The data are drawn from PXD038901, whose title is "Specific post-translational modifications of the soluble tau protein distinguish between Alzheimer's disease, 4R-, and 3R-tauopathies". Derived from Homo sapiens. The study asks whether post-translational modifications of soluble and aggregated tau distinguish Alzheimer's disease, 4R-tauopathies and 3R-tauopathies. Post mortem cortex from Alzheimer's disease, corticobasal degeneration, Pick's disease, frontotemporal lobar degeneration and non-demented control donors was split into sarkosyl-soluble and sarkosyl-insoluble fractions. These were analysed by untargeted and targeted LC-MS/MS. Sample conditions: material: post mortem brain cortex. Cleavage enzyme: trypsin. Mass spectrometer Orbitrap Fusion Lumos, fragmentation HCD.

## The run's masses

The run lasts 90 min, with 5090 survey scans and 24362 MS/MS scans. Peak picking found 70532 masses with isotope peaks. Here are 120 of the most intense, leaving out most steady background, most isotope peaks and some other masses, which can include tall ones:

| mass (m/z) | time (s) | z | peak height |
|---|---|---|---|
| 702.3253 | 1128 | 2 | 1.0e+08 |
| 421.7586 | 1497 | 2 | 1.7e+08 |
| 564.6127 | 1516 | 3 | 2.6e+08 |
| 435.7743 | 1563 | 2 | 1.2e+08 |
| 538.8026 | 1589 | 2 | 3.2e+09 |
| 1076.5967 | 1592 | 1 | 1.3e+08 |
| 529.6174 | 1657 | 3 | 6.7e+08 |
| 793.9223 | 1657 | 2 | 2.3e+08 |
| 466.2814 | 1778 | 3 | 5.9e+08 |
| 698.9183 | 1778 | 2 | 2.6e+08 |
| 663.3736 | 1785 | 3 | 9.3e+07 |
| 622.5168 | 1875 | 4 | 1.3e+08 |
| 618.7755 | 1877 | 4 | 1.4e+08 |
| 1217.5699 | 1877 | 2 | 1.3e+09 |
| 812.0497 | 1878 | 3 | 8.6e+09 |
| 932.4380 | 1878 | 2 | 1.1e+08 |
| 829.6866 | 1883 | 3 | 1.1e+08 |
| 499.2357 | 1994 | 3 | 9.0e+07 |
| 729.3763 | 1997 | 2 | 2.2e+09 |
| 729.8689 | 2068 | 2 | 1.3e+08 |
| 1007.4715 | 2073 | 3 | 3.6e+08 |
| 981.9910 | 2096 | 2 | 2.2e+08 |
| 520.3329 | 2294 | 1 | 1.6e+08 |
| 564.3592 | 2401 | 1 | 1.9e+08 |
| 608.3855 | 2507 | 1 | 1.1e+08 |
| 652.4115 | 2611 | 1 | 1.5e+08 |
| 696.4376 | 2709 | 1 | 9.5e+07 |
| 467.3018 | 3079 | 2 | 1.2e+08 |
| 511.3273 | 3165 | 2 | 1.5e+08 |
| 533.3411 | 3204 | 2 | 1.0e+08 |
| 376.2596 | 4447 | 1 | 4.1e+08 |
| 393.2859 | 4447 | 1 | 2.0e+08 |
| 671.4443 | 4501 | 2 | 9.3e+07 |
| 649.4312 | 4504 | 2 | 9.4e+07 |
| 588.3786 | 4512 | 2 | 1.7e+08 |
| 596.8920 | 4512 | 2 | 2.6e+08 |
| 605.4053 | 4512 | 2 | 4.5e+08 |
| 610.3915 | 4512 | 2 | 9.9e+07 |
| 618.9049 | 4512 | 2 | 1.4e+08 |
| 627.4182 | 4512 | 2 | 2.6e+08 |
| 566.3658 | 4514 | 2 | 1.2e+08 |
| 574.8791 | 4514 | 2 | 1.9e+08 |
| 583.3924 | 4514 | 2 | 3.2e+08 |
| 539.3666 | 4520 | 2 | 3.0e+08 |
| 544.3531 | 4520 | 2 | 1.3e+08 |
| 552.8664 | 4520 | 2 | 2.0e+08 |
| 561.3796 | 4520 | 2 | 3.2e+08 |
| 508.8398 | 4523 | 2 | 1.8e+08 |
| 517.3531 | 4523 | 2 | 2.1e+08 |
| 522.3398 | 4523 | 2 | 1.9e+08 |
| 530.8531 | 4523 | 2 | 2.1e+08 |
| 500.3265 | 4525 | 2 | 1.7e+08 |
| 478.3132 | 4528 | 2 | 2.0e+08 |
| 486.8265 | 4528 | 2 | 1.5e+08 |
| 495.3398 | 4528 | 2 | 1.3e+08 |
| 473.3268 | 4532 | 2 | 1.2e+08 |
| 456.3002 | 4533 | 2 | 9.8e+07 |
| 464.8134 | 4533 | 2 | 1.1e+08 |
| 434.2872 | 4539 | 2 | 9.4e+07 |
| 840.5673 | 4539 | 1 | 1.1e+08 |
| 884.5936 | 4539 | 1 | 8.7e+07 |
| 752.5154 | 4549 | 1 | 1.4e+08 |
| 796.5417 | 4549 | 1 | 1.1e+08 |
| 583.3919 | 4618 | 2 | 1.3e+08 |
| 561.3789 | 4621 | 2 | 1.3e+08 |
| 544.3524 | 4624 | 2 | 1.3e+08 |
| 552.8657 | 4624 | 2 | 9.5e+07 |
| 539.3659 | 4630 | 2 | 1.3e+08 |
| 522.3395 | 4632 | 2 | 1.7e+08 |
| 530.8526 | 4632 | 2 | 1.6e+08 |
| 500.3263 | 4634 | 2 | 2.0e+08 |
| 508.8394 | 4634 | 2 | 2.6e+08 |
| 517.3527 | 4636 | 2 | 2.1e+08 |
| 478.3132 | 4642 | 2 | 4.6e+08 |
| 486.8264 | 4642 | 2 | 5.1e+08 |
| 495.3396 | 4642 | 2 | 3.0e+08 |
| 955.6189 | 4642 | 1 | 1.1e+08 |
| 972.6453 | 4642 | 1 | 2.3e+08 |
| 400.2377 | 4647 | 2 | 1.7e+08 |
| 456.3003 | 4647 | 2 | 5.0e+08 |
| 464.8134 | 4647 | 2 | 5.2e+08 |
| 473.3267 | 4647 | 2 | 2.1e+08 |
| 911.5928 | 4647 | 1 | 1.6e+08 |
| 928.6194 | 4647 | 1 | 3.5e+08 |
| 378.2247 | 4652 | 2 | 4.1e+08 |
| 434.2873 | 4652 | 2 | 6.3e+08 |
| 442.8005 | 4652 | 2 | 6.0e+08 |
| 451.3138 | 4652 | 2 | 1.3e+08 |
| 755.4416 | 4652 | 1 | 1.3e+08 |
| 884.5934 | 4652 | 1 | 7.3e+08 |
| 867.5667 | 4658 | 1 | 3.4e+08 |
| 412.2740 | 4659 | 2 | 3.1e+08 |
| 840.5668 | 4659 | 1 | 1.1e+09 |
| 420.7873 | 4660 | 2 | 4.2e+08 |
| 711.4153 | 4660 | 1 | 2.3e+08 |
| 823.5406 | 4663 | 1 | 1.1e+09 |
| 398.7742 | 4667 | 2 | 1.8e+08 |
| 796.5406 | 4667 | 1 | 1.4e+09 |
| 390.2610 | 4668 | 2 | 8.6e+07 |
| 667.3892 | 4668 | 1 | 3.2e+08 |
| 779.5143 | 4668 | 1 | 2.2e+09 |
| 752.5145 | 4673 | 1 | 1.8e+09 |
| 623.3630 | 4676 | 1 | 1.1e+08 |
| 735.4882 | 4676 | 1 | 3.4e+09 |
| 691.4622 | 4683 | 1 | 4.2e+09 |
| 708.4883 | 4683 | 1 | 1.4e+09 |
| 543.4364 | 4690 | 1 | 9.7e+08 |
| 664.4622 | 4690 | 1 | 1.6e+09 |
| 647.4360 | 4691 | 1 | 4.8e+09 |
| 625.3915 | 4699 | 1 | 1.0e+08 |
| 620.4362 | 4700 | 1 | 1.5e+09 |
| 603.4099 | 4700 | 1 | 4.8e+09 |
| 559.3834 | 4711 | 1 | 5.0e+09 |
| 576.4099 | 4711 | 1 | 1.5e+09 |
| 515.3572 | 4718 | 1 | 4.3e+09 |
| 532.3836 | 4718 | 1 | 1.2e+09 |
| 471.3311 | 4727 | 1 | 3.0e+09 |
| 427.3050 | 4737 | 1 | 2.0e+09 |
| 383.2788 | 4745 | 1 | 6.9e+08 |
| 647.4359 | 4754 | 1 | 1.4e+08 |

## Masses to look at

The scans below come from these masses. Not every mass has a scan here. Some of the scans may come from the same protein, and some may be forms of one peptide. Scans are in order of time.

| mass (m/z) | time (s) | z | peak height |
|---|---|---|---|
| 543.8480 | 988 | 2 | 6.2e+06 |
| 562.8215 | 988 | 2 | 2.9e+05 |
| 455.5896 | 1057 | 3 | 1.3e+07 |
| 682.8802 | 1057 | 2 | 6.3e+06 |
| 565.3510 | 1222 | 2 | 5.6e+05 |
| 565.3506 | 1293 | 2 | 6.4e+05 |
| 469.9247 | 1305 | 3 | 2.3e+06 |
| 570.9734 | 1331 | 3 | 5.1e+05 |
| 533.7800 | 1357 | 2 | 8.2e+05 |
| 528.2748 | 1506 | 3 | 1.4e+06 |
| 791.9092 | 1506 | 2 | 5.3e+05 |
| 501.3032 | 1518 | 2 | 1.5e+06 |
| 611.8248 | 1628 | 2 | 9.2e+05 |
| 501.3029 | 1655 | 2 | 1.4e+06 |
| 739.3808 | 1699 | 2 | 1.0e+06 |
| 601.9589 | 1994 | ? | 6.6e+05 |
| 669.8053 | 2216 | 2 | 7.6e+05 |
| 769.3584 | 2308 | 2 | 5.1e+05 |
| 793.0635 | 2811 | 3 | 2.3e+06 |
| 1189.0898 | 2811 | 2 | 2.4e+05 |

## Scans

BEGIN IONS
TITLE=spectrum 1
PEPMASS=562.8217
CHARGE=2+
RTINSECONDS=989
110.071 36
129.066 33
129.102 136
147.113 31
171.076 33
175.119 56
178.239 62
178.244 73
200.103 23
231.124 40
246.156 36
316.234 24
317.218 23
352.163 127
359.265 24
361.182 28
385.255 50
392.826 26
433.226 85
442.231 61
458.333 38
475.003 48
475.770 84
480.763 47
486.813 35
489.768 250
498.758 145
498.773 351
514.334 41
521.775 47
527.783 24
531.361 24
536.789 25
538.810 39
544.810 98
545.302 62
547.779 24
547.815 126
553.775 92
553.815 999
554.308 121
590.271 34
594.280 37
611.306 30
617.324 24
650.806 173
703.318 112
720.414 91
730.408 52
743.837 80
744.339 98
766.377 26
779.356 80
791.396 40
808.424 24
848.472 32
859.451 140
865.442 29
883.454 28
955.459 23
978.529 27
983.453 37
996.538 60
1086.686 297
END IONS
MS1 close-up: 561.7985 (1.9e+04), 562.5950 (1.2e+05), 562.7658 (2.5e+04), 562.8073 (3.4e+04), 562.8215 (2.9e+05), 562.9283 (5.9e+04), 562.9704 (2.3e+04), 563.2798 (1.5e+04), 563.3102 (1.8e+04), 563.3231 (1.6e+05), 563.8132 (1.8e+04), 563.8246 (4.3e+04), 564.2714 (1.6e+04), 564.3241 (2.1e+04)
Explained peaks: 147.113 (y1 +K), 359.265 (y3 +VI), 458.333 (y4 +V), 611.306 (y5 +D[Cation:Ca]), 883.454 (y8 +GSK), 442.231 (y8^2+), 996.538 (y9 +L), 498.773 (y9^2+), 514.334 (b5), 766.377 (b7 +D[Cation:Ca]V), 865.442 (b8 +V), 433.226 (b8^2+), 978.529 (b9 +I), 489.768 (b9^2+), 129.102 (y1-H2O), 594.280 (y5-NH3), 808.424 (y7-H2O), 480.763 (b9-H2O^2+), 553.815 (prec-H2O^2+), 554.308 (prec-NH3^2+)
ID: KLGSKDVVIK + a calcium ion in place of two protons (+37.947 Da) (site open) 90%
Source protein: Succinate--CoA ligase [ADP-forming] subunit beta, mitochondrial (SUCLA2, Q9P2R7)

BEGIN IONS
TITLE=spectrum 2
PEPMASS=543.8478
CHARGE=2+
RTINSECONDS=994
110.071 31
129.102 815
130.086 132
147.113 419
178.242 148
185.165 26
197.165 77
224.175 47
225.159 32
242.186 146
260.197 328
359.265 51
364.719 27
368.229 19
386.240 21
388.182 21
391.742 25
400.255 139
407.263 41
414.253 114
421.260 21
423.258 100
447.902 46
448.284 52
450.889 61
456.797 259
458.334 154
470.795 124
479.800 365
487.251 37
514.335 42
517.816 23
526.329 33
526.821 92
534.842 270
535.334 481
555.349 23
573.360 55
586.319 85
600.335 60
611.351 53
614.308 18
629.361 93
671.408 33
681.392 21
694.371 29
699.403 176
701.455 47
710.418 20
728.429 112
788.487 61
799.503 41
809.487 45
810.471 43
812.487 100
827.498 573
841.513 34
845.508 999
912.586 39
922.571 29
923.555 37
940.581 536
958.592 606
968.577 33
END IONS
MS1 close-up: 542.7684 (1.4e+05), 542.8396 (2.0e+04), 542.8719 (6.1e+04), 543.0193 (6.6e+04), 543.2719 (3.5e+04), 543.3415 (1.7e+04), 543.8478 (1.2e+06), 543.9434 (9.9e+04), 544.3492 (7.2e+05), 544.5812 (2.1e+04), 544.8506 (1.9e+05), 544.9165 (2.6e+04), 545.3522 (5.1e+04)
Compared with scan 1, the neutral mass is about 37.95 Da lighter. Recurring here: that scan's b5, y1, y3 and y4. Moved by the same mass, divided by the ion's charge: scan 1's b7 to 728.429, b8 to 827.498, b8^2+ to 414.253, b9 to 940.581, b9^2+ to 470.795.
Explained peaks: 147.113 (y1 +K), 260.197 (y2 +I), 359.265 (y3 +V), 458.334 (y4 +V), 573.360 (y5 +D), 701.455 (y6 +K), 788.487 (y7 +S), 845.508 (y8 +G), 423.258 (y8^2+), 958.592 (y9 +L), 479.800 (y9^2+), 242.186 (b2 +KL), 386.240 (b4 +GS), 514.335 (b5 +K), 629.361 (b6 +D), 728.429 (b7 +V), 364.719 (b7^2+), 827.498 (b8 +V), 414.253 (b8^2+), 940.581 (b9 +I), 470.795 (b9^2+), 129.102 (y1-H2O), 130.086 (y1-NH3), 555.349 (y5-H2O), 224.175 (b2-H2O), 225.159 (b2-NH3), 368.229 (b4-H2O), 611.351 (b6-H2O), 710.418 (b7-H2O), 809.487 (b8-H2O), 810.471 (b8-NH3), 922.571 (b9-H2O), 923.555 (b9-NH3), 799.503 (a8), 912.586 (a9), 534.842 (prec-H2O^2+), 535.334 (prec-NH3^2+), 388.182 (int. GSKD)
ID: KLGSKDVVIK 99%
Source protein: Succinate--CoA ligase [ADP-forming] subunit beta, mitochondrial (SUCLA2, Q9P2R7)

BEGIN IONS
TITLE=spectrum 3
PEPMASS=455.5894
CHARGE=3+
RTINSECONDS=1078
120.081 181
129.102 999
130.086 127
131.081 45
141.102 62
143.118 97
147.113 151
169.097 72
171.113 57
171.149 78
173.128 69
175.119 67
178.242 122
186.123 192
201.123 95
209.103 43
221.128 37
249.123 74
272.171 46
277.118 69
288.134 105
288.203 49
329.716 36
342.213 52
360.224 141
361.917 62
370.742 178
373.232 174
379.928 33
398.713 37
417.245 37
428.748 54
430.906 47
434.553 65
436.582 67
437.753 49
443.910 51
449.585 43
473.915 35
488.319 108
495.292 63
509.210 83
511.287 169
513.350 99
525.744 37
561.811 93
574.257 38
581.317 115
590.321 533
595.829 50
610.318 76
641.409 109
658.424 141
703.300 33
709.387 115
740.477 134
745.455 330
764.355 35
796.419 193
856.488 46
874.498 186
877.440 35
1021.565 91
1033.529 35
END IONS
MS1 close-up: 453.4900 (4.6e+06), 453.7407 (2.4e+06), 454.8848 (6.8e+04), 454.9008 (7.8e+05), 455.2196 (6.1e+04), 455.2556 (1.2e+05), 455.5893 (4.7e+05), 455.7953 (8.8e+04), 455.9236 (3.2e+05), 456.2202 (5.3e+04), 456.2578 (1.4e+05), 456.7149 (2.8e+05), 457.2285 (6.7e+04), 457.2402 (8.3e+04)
Explained peaks: 147.113 (y1 +K), 360.224 (y4 +GGV), 488.319 (y5 +K), 658.424 (y7 +GL), 329.716 (y7^2+), 745.455 (y8 +S), 373.232 (y8^2+), 874.498 (y9 +E), 437.753 (y9^2+), 1021.565 (y10 +F), 511.287 (y10^2+), 561.811 (y11^2+ +T), 590.321 (y12^2+ +G), 436.582 (y13^3+ +K), 186.123 (b2 +GK), 764.355 (b8), 877.440 (b9 +L), 129.102 (y1-H2O), 130.086 (y1-NH3), 342.213 (y4-H2O), 856.488 (y9-H2O), 428.748 (y9-H2O^2+), 581.317 (y12-H2O^2+), 169.097 (b2-NH3), 449.585 (prec-H2O^3+), 143.118 (int. GL-CO), 171.113 (int. GL), 221.128 (int. TF-CO), 249.123 (int. TF), 277.118 (int. FE), 120.081 (immonium F)
ID: GKGTFESGLKGGVK 99%
Source protein: Succinate--CoA ligase [ADP-forming] subunit beta, mitochondrial (SUCLA2, Q9P2R7)

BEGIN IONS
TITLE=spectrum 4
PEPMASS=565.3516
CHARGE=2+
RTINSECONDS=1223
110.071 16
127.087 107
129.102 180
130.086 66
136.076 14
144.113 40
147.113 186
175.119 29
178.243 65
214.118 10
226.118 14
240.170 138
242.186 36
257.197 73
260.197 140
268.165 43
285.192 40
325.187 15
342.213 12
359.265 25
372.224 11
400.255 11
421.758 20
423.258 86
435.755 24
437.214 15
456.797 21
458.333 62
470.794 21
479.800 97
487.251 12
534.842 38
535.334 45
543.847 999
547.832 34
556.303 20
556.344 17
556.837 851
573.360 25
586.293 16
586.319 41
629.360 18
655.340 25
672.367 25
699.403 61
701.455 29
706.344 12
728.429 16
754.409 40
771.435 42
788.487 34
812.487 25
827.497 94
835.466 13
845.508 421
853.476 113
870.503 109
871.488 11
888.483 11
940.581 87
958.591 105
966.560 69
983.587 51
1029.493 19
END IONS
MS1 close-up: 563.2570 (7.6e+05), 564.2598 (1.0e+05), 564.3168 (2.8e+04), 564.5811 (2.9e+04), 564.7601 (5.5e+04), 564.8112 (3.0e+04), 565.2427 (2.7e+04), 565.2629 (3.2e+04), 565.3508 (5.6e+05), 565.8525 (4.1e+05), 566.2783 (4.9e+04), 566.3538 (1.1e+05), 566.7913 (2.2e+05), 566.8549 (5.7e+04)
Against scan 2, the neutral mass is about 43.01 Da heavier. The peaks in common include that scan's y4, y5, y6, y7, y8, y8^2+, y9 and y9^2+. Moved by the same mass, divided by the ion's charge: that scan's b2 to 285.192, b6 to 672.367, b7 to 771.435, b8 to 870.503, b8^2+ to 435.755.
Explained peaks: 147.113 (y1 +K), 260.197 (y2 +I), 359.265 (y3 +V), 458.333 (y4 +V), 573.360 (y5 +D), 701.455 (y6 +K), 788.487 (y7 +S), 845.508 (y8 +G), 423.258 (y8^2+), 958.591 (y9 +L), 479.800 (y9^2+), 285.192 (b2 +[Carbamyl]-KL), 342.213 (b3 +G), 672.367 (b6 +SKD), 771.435 (b7 +V), 870.503 (b8 +V), 435.755 (b8^2+), 983.587 (b9 +I), 129.102 (y1-H2O), 130.086 (y1-NH3), 242.186 (y2-H2O), 827.497 (y8-H2O), 940.581 (y9-H2O), 470.794 (y9-H2O^2+), 268.165 (b2-NH3), 325.187 (b3-NH3), 655.340 (b6-NH3), 754.409 (b7-NH3), 853.476 (b8-NH3), 966.560 (b9-NH3), 144.113 (a1), 257.197 (a2), 556.344 (prec-H2O^2+), 556.837 (prec-NH3^2+)
ID: [Carbamyl]-KLGSKDVVIK 65%; K[Carbamyl]LGSKDVVIK 25%
Source protein: Succinate--CoA ligase [ADP-forming] subunit beta, mitochondrial (SUCLA2, Q9P2R7)

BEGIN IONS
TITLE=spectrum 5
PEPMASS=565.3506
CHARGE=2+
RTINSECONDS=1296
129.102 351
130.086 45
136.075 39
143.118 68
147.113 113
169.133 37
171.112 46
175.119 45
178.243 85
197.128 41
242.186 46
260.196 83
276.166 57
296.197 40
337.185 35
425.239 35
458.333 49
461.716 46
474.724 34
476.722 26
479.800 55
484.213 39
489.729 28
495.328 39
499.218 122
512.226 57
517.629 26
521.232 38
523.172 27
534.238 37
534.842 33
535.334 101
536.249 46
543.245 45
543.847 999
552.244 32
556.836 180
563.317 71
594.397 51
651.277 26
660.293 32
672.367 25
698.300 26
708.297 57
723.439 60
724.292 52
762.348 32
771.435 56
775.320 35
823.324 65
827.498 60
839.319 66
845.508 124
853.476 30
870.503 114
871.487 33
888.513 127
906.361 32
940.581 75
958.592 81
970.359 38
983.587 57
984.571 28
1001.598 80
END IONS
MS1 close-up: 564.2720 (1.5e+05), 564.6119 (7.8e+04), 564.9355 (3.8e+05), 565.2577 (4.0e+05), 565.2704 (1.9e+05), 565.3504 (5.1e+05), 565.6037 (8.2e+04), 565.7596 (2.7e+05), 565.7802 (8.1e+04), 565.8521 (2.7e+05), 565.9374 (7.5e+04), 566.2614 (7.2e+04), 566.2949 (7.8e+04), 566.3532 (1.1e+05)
Against scan 2, the neutral mass is about 43.01 Da heavier. Recurring here: that scan's y1, y2, y4, y8, y9 and y9^2+. Moved by the same mass: that scan's b6 to 672.367, b7 to 771.435, b8 to 870.503, b9 to 983.587.
Explained peaks: 147.113 (y1 +K), 260.196 (y2 +I), 458.333 (y4 +VV), 845.508 (y8), 958.592 (y9 +L), 479.800 (y9^2+), 672.367 (b6), 771.435 (b7 +V), 870.503 (b8 +V), 983.587 (b9 +I), 129.102 (y1-H2O), 130.086 (y1-NH3), 242.186 (y2-H2O), 827.498 (y8-H2O), 940.581 (y9-H2O), 853.476 (b8-NH3), 556.836 (prec-NH3^2+)
ID: K[Carbamyl]LGSKDVVIK 75%; [Carbamyl]-KLGSKDVVIK 10%; KLGSK[Carbamyl]DVVIK 5%
Source protein: Succinate--CoA ligase [ADP-forming] subunit beta, mitochondrial (SUCLA2, Q9P2R7)

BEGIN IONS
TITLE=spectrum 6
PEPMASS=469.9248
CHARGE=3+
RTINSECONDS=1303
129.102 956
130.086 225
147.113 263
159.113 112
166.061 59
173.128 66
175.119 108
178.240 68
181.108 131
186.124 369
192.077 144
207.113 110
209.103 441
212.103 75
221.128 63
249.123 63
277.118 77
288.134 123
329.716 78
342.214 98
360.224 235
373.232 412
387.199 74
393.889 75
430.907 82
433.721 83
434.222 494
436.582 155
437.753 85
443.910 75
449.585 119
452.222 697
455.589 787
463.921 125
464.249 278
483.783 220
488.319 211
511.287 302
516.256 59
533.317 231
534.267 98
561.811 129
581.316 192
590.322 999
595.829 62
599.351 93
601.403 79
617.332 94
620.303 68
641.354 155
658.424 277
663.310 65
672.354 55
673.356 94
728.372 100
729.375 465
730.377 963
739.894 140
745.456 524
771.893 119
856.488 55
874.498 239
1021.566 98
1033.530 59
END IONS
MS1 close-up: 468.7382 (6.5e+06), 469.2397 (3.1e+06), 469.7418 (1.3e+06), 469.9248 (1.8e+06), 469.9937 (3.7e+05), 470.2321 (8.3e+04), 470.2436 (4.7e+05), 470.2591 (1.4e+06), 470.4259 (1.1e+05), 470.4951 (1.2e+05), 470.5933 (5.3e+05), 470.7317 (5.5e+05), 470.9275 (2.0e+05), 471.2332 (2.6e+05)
Against scan 3, this peptide measures about 43.01 Da heavier. The peaks in common include scan 3's y8^2+, y9, y9^2+, y10, y10^2+, y11^2+, y12^2+ and y13^3+.
Explained peaks: 147.113 (y1 +K), 360.224 (y4 +GGV), 488.319 (y5 +K), 601.403 (y6 +L), 658.424 (y7 +G), 329.716 (y7^2+), 745.456 (y8 +S), 373.232 (y8^2+), 874.498 (y9 +E), 437.753 (y9^2+), 1021.566 (y10 +F), 511.287 (y10^2+), 561.811 (y11^2+ +T), 590.322 (y12^2+ +G), 436.582 (y13^3+ +K), 387.199 (b4), 534.267 (b5 +F), 663.310 (b6 +E), 129.102 (y1-H2O), 130.086 (y1-NH3), 342.214 (y4-H2O), 856.488 (y9-H2O), 581.316 (y12-H2O^2+), 212.103 (b2-NH3), 516.256 (b5-H2O), 463.921 (prec-H2O^3+), 464.249 (prec-NH3^3+), 186.124 (int. KG), 221.128 (int. TF-CO), 249.123 (int. TF), 277.118 (int. FE)
ID: [Carbamyl]-GKGTFESGLKGGVK 70%; GK[Carbamyl]GTFESGLKGGVK 15%
Source protein: Succinate--CoA ligase [ADP-forming] subunit beta, mitochondrial (SUCLA2, Q9P2R7)

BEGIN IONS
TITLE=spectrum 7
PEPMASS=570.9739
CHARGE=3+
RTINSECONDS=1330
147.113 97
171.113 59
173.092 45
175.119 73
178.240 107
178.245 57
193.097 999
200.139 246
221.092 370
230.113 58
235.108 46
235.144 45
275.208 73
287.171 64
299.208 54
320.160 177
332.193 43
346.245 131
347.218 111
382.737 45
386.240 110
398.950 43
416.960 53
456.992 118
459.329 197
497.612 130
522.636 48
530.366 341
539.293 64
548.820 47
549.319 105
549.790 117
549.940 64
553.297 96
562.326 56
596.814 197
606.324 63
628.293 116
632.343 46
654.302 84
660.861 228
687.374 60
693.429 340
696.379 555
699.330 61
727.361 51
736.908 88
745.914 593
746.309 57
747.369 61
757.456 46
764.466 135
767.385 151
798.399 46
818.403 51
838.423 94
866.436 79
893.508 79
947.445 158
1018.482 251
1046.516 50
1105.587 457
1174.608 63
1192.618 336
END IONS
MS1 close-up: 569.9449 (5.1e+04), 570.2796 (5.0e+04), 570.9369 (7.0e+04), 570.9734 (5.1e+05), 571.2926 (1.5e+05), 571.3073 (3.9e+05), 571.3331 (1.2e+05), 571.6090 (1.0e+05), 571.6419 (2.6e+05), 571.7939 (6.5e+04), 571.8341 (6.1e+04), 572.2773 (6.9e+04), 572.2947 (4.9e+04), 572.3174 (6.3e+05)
Explained peaks: 147.113 (y1 +K), 275.208 (y2 +K), 346.245 (y3 +A), 459.329 (y4 +I), 530.366 (y5 +A), 693.429 (y6 +Y), 347.218 (y6^2+), 764.466 (y7 +A), 382.737 (y7^2+), 893.508 (y8 +E), 1105.587 (y10 +PD), 553.297 (y10^2+), 1192.618 (y11 +S), 596.814 (y11^2+), 660.861 (y12^2+ +K), 696.379 (y13^2+ +A), 745.914 (y14^2+ +V), 497.612 (y14^3+), 221.092 (b2 +GY), 320.160 (b3 +V), 606.324 (b6 +AKS), 818.403 (b8 +PD), 947.445 (b9 +E), 1018.482 (b10 +A), 1174.608 (y11-H2O), 687.374 (y13-H2O^2+), 736.908 (y14-H2O^2+), 193.097 (a2), 171.113 (int. VA), 200.139 (int. AK), 235.108 (int. AY), 287.171 (int. AKS), 299.208 (int. VAK), 386.240 (int. VAKS)
ID: GYVAKSPDEAYAIAKK 99%
Source protein: Succinate--CoA ligase [ADP-forming] subunit beta, mitochondrial (SUCLA2, Q9P2R7)

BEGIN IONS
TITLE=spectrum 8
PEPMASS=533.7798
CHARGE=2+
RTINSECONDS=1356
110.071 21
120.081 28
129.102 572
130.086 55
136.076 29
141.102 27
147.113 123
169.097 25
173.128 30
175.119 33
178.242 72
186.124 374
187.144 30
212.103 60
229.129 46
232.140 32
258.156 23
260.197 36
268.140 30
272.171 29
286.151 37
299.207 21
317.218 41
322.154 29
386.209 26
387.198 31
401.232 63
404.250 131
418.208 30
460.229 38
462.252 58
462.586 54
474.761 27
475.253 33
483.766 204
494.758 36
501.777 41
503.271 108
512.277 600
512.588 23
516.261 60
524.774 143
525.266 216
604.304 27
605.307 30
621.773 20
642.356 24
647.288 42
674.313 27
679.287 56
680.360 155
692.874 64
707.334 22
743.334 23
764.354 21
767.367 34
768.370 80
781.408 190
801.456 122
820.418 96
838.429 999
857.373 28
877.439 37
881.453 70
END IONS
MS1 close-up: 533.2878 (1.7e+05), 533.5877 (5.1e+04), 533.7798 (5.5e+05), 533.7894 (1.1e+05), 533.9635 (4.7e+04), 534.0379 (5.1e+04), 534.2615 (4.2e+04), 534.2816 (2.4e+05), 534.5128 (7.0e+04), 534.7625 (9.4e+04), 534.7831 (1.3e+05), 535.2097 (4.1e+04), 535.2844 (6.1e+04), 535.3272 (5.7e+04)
Explained peaks: 147.113 (y1 +K), 260.197 (y2 +L), 317.218 (y3 +G), 404.250 (y4 +S), 680.360 (y6 +FE), 781.408 (y7 +T), 838.429 (y8 +G), 483.766 (y9^2+ +K), 229.129 (b2 +[Carbamyl]-GK), 286.151 (b3 +G), 387.198 (b4 +T), 129.102 (y1-H2O), 130.086 (y1-NH3), 299.207 (y3-H2O), 820.418 (y8-H2O), 474.761 (y9-H2O^2+), 475.253 (y9-NH3^2+), 212.103 (b2-NH3), 268.140 (b3-H2O), 516.261 (b5-H2O), 258.156 (a3), 524.774 (prec-H2O^2+), 525.266 (prec-NH3^2+), 186.124 (int. KG), 120.081 (immonium F)
ID: [Carbamyl]-GKGTFESGLK 85%
Source protein: Succinate--CoA ligase [ADP-forming] subunit beta, mitochondrial (SUCLA2, Q9P2R7)

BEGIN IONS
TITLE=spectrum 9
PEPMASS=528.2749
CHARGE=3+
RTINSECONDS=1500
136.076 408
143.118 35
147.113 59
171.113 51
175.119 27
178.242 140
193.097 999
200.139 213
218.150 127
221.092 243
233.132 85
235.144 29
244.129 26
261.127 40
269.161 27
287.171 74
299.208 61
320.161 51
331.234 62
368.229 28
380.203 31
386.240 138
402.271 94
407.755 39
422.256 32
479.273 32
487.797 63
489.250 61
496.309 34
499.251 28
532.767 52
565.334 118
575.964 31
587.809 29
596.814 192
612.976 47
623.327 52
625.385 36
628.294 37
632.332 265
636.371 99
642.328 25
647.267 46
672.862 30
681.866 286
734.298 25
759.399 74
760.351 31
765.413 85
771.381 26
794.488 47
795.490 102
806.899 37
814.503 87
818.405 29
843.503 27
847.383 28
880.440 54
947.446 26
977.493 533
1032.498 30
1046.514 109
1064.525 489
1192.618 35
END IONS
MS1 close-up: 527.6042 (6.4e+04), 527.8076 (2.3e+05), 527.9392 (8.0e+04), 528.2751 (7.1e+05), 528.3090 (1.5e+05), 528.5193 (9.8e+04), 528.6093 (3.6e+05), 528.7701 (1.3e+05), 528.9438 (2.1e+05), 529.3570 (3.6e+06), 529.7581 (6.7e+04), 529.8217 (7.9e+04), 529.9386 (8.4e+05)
Relative to scan 7, the neutral mass is about 128.10 Da lighter. The peaks in common include that scan's b2, b3, b8, b9 and y1. Shifted by that mass: scan 7's y3 to 218.150 (y2 here), y4 to 331.234 (y3 here), y5 to 402.271 (y4 here), y6 to 565.334 (y5 here), y7 to 636.371 (y6 here).
Explained peaks: 147.113 (y1 +K), 218.150 (y2 +A), 331.234 (y3 +I), 402.271 (y4 +A), 565.334 (y5 +Y), 636.371 (y6 +A), 765.413 (y7 +E), 880.440 (y8 +D), 977.493 (y9 +P), 489.250 (y9^2+), 1064.525 (y10 +S), 532.767 (y10^2+), 1192.618 (y11 +K), 596.814 (y11^2+), 632.332 (y12^2+ +A), 681.866 (y13^2+ +V), 221.092 (b2 +GY), 320.161 (b3 +V), 818.405 (b8), 947.446 (b9 +E), 200.139 (y2-H2O), 1046.514 (y10-H2O), 587.809 (y11-H2O^2+), 623.327 (y12-H2O^2+), 672.862 (y13-H2O^2+), 193.097 (a2), 143.118 (int. VA-CO), 171.113 (int. VA), 269.161 (int. AKS-H2O), 287.171 (int. AKS), 299.208 (int. VAK), 386.240 (int. VAKS), 647.267 (int. PDEAYA), 136.076 (immonium Y)
ID: GYVAKSPDEAYAIAK 99%
Source protein: Succinate--CoA ligase [ADP-forming] subunit beta, mitochondrial (SUCLA2, Q9P2R7)

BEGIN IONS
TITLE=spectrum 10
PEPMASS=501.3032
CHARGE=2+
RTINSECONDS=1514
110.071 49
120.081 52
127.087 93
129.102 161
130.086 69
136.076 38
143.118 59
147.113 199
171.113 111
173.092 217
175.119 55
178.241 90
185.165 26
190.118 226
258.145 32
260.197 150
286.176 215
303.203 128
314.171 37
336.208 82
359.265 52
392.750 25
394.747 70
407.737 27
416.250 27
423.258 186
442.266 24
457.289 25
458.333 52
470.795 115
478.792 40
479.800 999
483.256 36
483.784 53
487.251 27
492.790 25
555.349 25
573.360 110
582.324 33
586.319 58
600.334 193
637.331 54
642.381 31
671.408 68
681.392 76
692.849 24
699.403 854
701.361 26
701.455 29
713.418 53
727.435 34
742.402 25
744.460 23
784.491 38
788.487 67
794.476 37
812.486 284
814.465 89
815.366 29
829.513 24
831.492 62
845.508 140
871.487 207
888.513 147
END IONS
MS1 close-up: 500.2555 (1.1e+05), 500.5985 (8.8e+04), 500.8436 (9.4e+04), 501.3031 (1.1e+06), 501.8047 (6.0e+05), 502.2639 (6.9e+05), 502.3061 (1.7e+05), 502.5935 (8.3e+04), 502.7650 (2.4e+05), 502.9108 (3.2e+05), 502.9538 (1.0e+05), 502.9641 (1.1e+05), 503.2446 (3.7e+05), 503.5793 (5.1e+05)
Against scan 2, the neutral mass is about 85.09 Da lighter. The peaks in common include that scan's y1, y2, y3, y4 and y5. Shifted by that mass: scan 2's b8 to 742.402 (b7 here).
Explained peaks: 147.113 (y1 +K), 260.197 (y2 +I), 359.265 (y3 +V), 458.333 (y4 +V), 573.360 (y5 +D), 744.460 (y6 +K[Carbamyl]), 831.492 (y7 +S), 416.250 (y7^2+), 888.513 (y8 +G), 171.113 (b2 +LG), 258.145 (b3 +S), 742.402 (b7), 129.102 (y1-H2O), 130.086 (y1-NH3), 555.349 (y5-H2O), 727.435 (y6-NH3), 814.465 (y7-NH3), 407.737 (y7-NH3^2+), 871.487 (y8-NH3), 143.118 (a2), 492.790 (prec-NH3^2+), 314.171 (int. DVV)
ID: LGSK[Carbamyl]DVVIK 50%; LGSKDVVIK[Carbamyl] 35%
Source protein: Succinate--CoA ligase [ADP-forming] subunit beta, mitochondrial (SUCLA2, Q9P2R7)

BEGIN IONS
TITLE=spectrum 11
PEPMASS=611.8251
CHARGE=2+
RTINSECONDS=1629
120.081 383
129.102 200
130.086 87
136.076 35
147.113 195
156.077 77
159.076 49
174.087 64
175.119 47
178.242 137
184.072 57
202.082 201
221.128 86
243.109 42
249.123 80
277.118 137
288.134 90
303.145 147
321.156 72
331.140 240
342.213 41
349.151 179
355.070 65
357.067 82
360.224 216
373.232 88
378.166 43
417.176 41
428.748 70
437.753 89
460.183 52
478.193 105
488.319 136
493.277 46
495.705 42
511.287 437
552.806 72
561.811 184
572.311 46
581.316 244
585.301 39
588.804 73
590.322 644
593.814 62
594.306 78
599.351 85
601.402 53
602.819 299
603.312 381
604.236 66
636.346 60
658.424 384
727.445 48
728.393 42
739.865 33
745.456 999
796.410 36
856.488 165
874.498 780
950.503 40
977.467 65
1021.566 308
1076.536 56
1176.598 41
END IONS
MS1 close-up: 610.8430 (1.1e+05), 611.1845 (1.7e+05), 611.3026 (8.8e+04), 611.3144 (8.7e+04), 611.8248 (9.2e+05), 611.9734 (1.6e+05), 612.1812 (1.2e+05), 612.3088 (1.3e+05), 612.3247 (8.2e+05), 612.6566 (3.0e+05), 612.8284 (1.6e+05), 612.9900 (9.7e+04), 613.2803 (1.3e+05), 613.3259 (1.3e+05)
Compared with scan 3, this peptide measures about 142.11 Da lighter. Shared peaks include scan 3's y7, y8, y8^2+, y9, y9^2+, y10, y10^2+ and y11^2+.
Explained peaks: 147.113 (y1 +K), 360.224 (y4 +GGV), 488.319 (y5 +K), 601.402 (y6 +L), 658.424 (y7 +G), 745.456 (y8 +S), 373.232 (y8^2+), 874.498 (y9 +E), 437.753 (y9^2+), 1021.566 (y10 +F), 511.287 (y10^2+), 561.811 (y11^2+ +T), 202.082 (b2 +[Carbamyl]-GT), 349.151 (b3 +F), 478.193 (b4 +E), 977.467 (b10), 1076.536 (b11 +V), 129.102 (y1-H2O), 130.086 (y1-NH3), 342.213 (y4-H2O), 727.445 (y8-H2O), 856.488 (y9-H2O), 428.748 (y9-H2O^2+), 552.806 (y11-H2O^2+), 184.072 (b2-H2O), 331.140 (b3-H2O), 460.183 (b4-H2O), 604.236 (b6-H2O), 174.087 (a2), 321.156 (a3), 602.819 (prec-H2O^2+), 603.312 (prec-NH3^2+), 221.128 (int. TF-CO), 249.123 (int. TF), 277.118 (int. FE), 378.166 (int. TFE), 120.081 (immonium F)
ID: [Carbamyl]-GTFESGLKGGVK 75%
Source protein: Succinate--CoA ligase [ADP-forming] subunit beta, mitochondrial (SUCLA2, Q9P2R7), if the peptide is right

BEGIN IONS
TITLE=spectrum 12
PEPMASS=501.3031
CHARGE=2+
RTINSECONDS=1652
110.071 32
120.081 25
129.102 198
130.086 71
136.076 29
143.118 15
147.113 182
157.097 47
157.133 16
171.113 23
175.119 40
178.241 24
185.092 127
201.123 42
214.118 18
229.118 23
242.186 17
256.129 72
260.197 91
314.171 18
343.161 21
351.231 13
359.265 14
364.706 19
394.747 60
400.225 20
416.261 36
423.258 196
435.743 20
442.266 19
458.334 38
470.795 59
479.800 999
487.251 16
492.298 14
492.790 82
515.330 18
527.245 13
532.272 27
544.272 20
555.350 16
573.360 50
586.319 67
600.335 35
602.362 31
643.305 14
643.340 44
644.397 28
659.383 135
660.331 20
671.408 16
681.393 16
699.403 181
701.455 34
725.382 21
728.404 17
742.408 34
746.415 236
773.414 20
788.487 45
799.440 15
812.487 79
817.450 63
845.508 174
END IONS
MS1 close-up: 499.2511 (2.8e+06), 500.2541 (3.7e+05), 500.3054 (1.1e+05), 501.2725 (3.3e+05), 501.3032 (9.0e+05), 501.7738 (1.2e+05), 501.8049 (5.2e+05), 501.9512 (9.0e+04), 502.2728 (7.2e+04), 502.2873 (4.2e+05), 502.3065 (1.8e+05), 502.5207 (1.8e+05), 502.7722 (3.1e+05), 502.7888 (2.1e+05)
Relative to scan 2, this peptide measures about 85.09 Da lighter. Recurring here: scan 2's y2, y3, y4, y5, y6, y7, y8 and y8^2+. Shifted by that mass: scan 2's b2 to 157.097 (b1 here), b6 to 544.272 (b5 here), b7 to 643.340 (b6 here), b8 to 742.408 (b7 here).
Explained peaks: 147.113 (y1 +K), 260.197 (y2 +I), 359.265 (y3 +V), 458.334 (y4 +V), 573.360 (y5 +D), 701.455 (y6 +K), 351.231 (y6^2+), 788.487 (y7 +S), 394.747 (y7^2+), 845.508 (y8 +G), 423.258 (y8^2+), 157.097 (b1 +[Carbamyl]-L), 214.118 (b2 +G), 544.272 (b5 +SKD), 643.340 (b6 +V), 742.408 (b7 +V), 130.086 (y1-NH3), 242.186 (y2-H2O), 555.350 (y5-H2O), 527.245 (b5-NH3), 725.382 (b7-NH3), 129.102 (a1), 492.298 (prec-H2O^2+), 492.790 (prec-NH3^2+), 314.171 (int. DVV), 442.266 (int. KDVV)
ID: [Carbamyl]-LGSKDVVIK 85%
Source protein: Succinate--CoA ligase [ADP-forming] subunit beta, mitochondrial (SUCLA2, Q9P2R7)

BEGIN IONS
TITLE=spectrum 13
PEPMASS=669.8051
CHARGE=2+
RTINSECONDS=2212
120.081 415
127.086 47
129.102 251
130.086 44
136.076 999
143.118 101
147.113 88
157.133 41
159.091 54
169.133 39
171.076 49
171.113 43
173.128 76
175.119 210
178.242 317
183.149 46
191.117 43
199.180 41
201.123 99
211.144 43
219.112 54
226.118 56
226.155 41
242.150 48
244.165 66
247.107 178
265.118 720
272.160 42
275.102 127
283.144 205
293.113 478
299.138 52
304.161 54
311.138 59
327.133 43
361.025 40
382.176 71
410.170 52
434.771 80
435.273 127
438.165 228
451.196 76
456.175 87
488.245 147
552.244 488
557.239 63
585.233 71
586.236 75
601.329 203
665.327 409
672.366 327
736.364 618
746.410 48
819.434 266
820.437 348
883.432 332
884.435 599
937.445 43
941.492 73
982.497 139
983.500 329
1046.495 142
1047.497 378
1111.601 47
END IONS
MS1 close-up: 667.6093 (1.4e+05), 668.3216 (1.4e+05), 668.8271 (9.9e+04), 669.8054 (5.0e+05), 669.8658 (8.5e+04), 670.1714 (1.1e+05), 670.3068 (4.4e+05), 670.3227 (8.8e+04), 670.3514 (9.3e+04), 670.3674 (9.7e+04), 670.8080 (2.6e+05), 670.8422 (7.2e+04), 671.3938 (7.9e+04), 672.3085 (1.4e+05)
Explained peaks: 175.119 (y1 +R), 304.161 (y2 +E), 451.196 (y3 +M[Oxidation]), 552.244 (y4 +T), 665.327 (y5 +I), 736.364 (y6 +A), 883.432 (y7 +F), 1046.495 (y8 +Y), 293.113 (b2 +EY), 456.175 (b3 +Y), 488.245 (y4-CH4SO), 601.329 (y5-CH4SO), 672.366 (y6-CH4SO), 819.434 (y7-CH4SO), 982.497 (y8-CH4SO), 275.102 (b2-H2O), 438.165 (b3-H2O), 585.233 (b4-H2O), 265.118 (a2), 191.117 (int. FA-CO), 219.112 (int. FA), 283.144 (int. YF-CO), 299.138 (int. YY-CO), 311.138 (int. YF), 327.133 (int. YY), 382.176 (int. YFA), 120.081 (immonium F), 136.076 (immonium Y)
ID: EYYFAITM[Oxidation]ER 99%
Source protein: Succinate--CoA ligase [ADP-forming] subunit beta, mitochondrial (SUCLA2, Q9P2R7)

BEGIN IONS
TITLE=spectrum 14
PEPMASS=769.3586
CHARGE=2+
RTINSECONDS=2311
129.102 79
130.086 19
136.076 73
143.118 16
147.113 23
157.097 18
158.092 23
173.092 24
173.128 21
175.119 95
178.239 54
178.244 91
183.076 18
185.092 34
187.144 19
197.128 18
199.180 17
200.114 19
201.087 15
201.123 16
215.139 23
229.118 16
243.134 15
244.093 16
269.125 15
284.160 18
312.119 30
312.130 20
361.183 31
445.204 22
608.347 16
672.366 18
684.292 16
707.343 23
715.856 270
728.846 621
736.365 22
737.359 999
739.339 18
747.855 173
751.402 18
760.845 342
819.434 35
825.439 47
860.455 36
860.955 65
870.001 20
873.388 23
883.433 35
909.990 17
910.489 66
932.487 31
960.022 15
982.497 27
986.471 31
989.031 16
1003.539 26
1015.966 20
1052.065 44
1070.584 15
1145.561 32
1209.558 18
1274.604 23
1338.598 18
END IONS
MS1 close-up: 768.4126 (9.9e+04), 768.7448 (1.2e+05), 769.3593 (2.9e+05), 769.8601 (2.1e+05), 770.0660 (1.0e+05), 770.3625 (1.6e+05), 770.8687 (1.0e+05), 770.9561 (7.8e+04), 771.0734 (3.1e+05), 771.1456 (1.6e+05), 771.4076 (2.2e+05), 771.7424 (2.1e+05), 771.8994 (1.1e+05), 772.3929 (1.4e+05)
Compared with scan 13, the neutral mass is about 199.11 Da heavier. Shared peaks include scan 13's y1, y6 and y7.
Explained peaks: 175.119 (y1 +R), 736.365 (y6), 883.433 (y7 +F), 1209.558 (y9 +YY), 1338.598 (y10 +E), 200.114 (b1 +[Carbamyl]-R), 873.388 (b6), 986.471 (b7 +I), 158.092 (y1-NH3), 672.366 (y6-CH4SO), 819.434 (y7-CH4SO), 982.497 (y8-CH4SO), 1145.561 (y9-CH4SO), 1274.604 (y10-CH4SO), 312.130 (b2-NH3), 737.359 (prec-CH4SO^2+), 760.845 (prec-NH3^2+), 136.076 (immonium Y)
ID: [Carbamyl]-REYYFAITM[Oxidation]ER 70%
Source protein: Succinate--CoA ligase [ADP-forming] subunit beta, mitochondrial (SUCLA2, Q9P2R7), if the peptide is right

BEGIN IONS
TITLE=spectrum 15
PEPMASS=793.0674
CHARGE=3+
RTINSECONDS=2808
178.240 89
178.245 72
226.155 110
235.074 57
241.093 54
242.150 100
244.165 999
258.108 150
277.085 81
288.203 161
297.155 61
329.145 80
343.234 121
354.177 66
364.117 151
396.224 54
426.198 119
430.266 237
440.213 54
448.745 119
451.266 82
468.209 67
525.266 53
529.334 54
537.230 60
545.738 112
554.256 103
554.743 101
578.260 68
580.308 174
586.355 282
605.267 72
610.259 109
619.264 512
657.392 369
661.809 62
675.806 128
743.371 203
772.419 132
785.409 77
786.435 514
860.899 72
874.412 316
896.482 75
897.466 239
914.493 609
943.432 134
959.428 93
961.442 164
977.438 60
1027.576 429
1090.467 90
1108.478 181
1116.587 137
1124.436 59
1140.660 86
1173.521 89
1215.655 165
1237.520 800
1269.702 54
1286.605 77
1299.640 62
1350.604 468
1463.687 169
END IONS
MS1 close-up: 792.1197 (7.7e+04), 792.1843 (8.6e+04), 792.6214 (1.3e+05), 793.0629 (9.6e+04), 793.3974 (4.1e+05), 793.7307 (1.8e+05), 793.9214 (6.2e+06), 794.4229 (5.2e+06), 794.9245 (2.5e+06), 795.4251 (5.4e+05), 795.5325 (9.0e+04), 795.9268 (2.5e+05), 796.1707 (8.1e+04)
Explained peaks: 244.165 (y2 +PK), 343.234 (y3 +V), 430.266 (y4 +S), 529.334 (y5 +V), 586.355 (y6 +G), 657.392 (y7 +A), 786.435 (y8 +E), 914.493 (y9 +Q), 1027.576 (y10 +L), 1140.660 (y11 +L), 1269.702 (y12 +E), 451.266 (b4), 580.308 (b5 +E), 743.371 (b6 +Y), 874.412 (b7 +M), 961.442 (b8 +S), 1108.478 (b9 +M[Oxidation]), 554.743 (b9^2+), 1237.520 (b10 +E), 619.264 (b10^2+), 1350.604 (b11 +L), 675.806 (b11^2+), 1463.687 (b12 +L), 860.899 (b14^2+ +QE), 226.155 (y2-H2O), 896.482 (y9-H2O), 897.466 (y9-NH3), 448.745 (y9-H2O^2+), 943.432 (b8-H2O), 1090.467 (b9-H2O), 545.738 (b9-H2O^2+), 1173.521 (b10-CH4SO), 610.259 (b10-H2O^2+), 1286.605 (b11-CH4SO), 235.074 (int. SM[Oxidation]), 242.150 (int. LQ), 258.108 (int. QE), 277.085 (int. M[Oxidation]E), 329.145 (int. QEA), 364.117 (int. SM[Oxidation]E)
ID: LSLHEYMSM[Oxidation]ELLQEAGVSVPK 98%
Source protein: Succinate--CoA ligase [ADP-forming] subunit beta, mitochondrial (SUCLA2, Q9P2R7)

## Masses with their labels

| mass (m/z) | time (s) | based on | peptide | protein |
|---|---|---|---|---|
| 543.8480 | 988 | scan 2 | KLGSKDVVIK | SUCLA2 |
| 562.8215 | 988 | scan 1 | KLGSKDVVIK, carrying a calcium ion in place of two protons (+37.947 Da) at an undetermined site | SUCLA2 |
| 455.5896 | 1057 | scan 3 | GKGTFESGLKGGVK | SUCLA2 |
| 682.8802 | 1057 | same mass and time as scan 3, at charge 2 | GKGTFESGLKGGVK | SUCLA2 |
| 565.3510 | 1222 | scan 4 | [Carbamyl]-KLGSKDVVIK (site uncertain) | SUCLA2 |
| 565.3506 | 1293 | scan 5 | K[Carbamyl]LGSKDVVIK (site uncertain) | SUCLA2 |
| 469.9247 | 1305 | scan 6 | [Carbamyl]-GKGTFESGLKGGVK (site uncertain) | SUCLA2 |
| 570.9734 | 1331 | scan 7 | GYVAKSPDEAYAIAKK | SUCLA2 |
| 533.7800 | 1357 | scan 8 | [Carbamyl]-GKGTFESGLK | SUCLA2 |
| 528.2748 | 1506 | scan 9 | GYVAKSPDEAYAIAK | SUCLA2 |
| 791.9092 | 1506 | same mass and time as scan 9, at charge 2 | GYVAKSPDEAYAIAK | SUCLA2 |
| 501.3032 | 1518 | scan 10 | LGSK[Carbamyl]DVVIK (site uncertain) | SUCLA2 |
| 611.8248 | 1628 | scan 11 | [Carbamyl]-GTFESGLKGGVK (uncertain) | SUCLA2, if the peptide is right |
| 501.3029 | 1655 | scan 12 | [Carbamyl]-LGSKDVVIK | SUCLA2 |
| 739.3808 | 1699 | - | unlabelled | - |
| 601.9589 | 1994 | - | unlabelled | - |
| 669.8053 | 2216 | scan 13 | EYYFAITM[Oxidation]ER | SUCLA2 |
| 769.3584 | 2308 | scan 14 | [Carbamyl]-REYYFAITM[Oxidation]ER (uncertain) | SUCLA2, if the peptide is right |
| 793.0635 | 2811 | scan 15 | LSLHEYMSM[Oxidation]ELLQEAGVSVPK | SUCLA2 |
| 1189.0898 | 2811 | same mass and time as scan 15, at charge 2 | LSLHEYMSM[Oxidation]ELLQEAGVSVPK | SUCLA2 |

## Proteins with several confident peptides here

- Scans 1, 2, 3, 4, 5, 6, 7, 8, 9, 10, 12, 13 and 15: 8 peptides of Succinate--CoA ligase [ADP-forming] subunit beta, mitochondrial (SUCLA2, Q9P2R7). These scans cover residues 53-98, 107-120 and 166-175 of its 463 residues. Scans 11 and 14 may belong here too.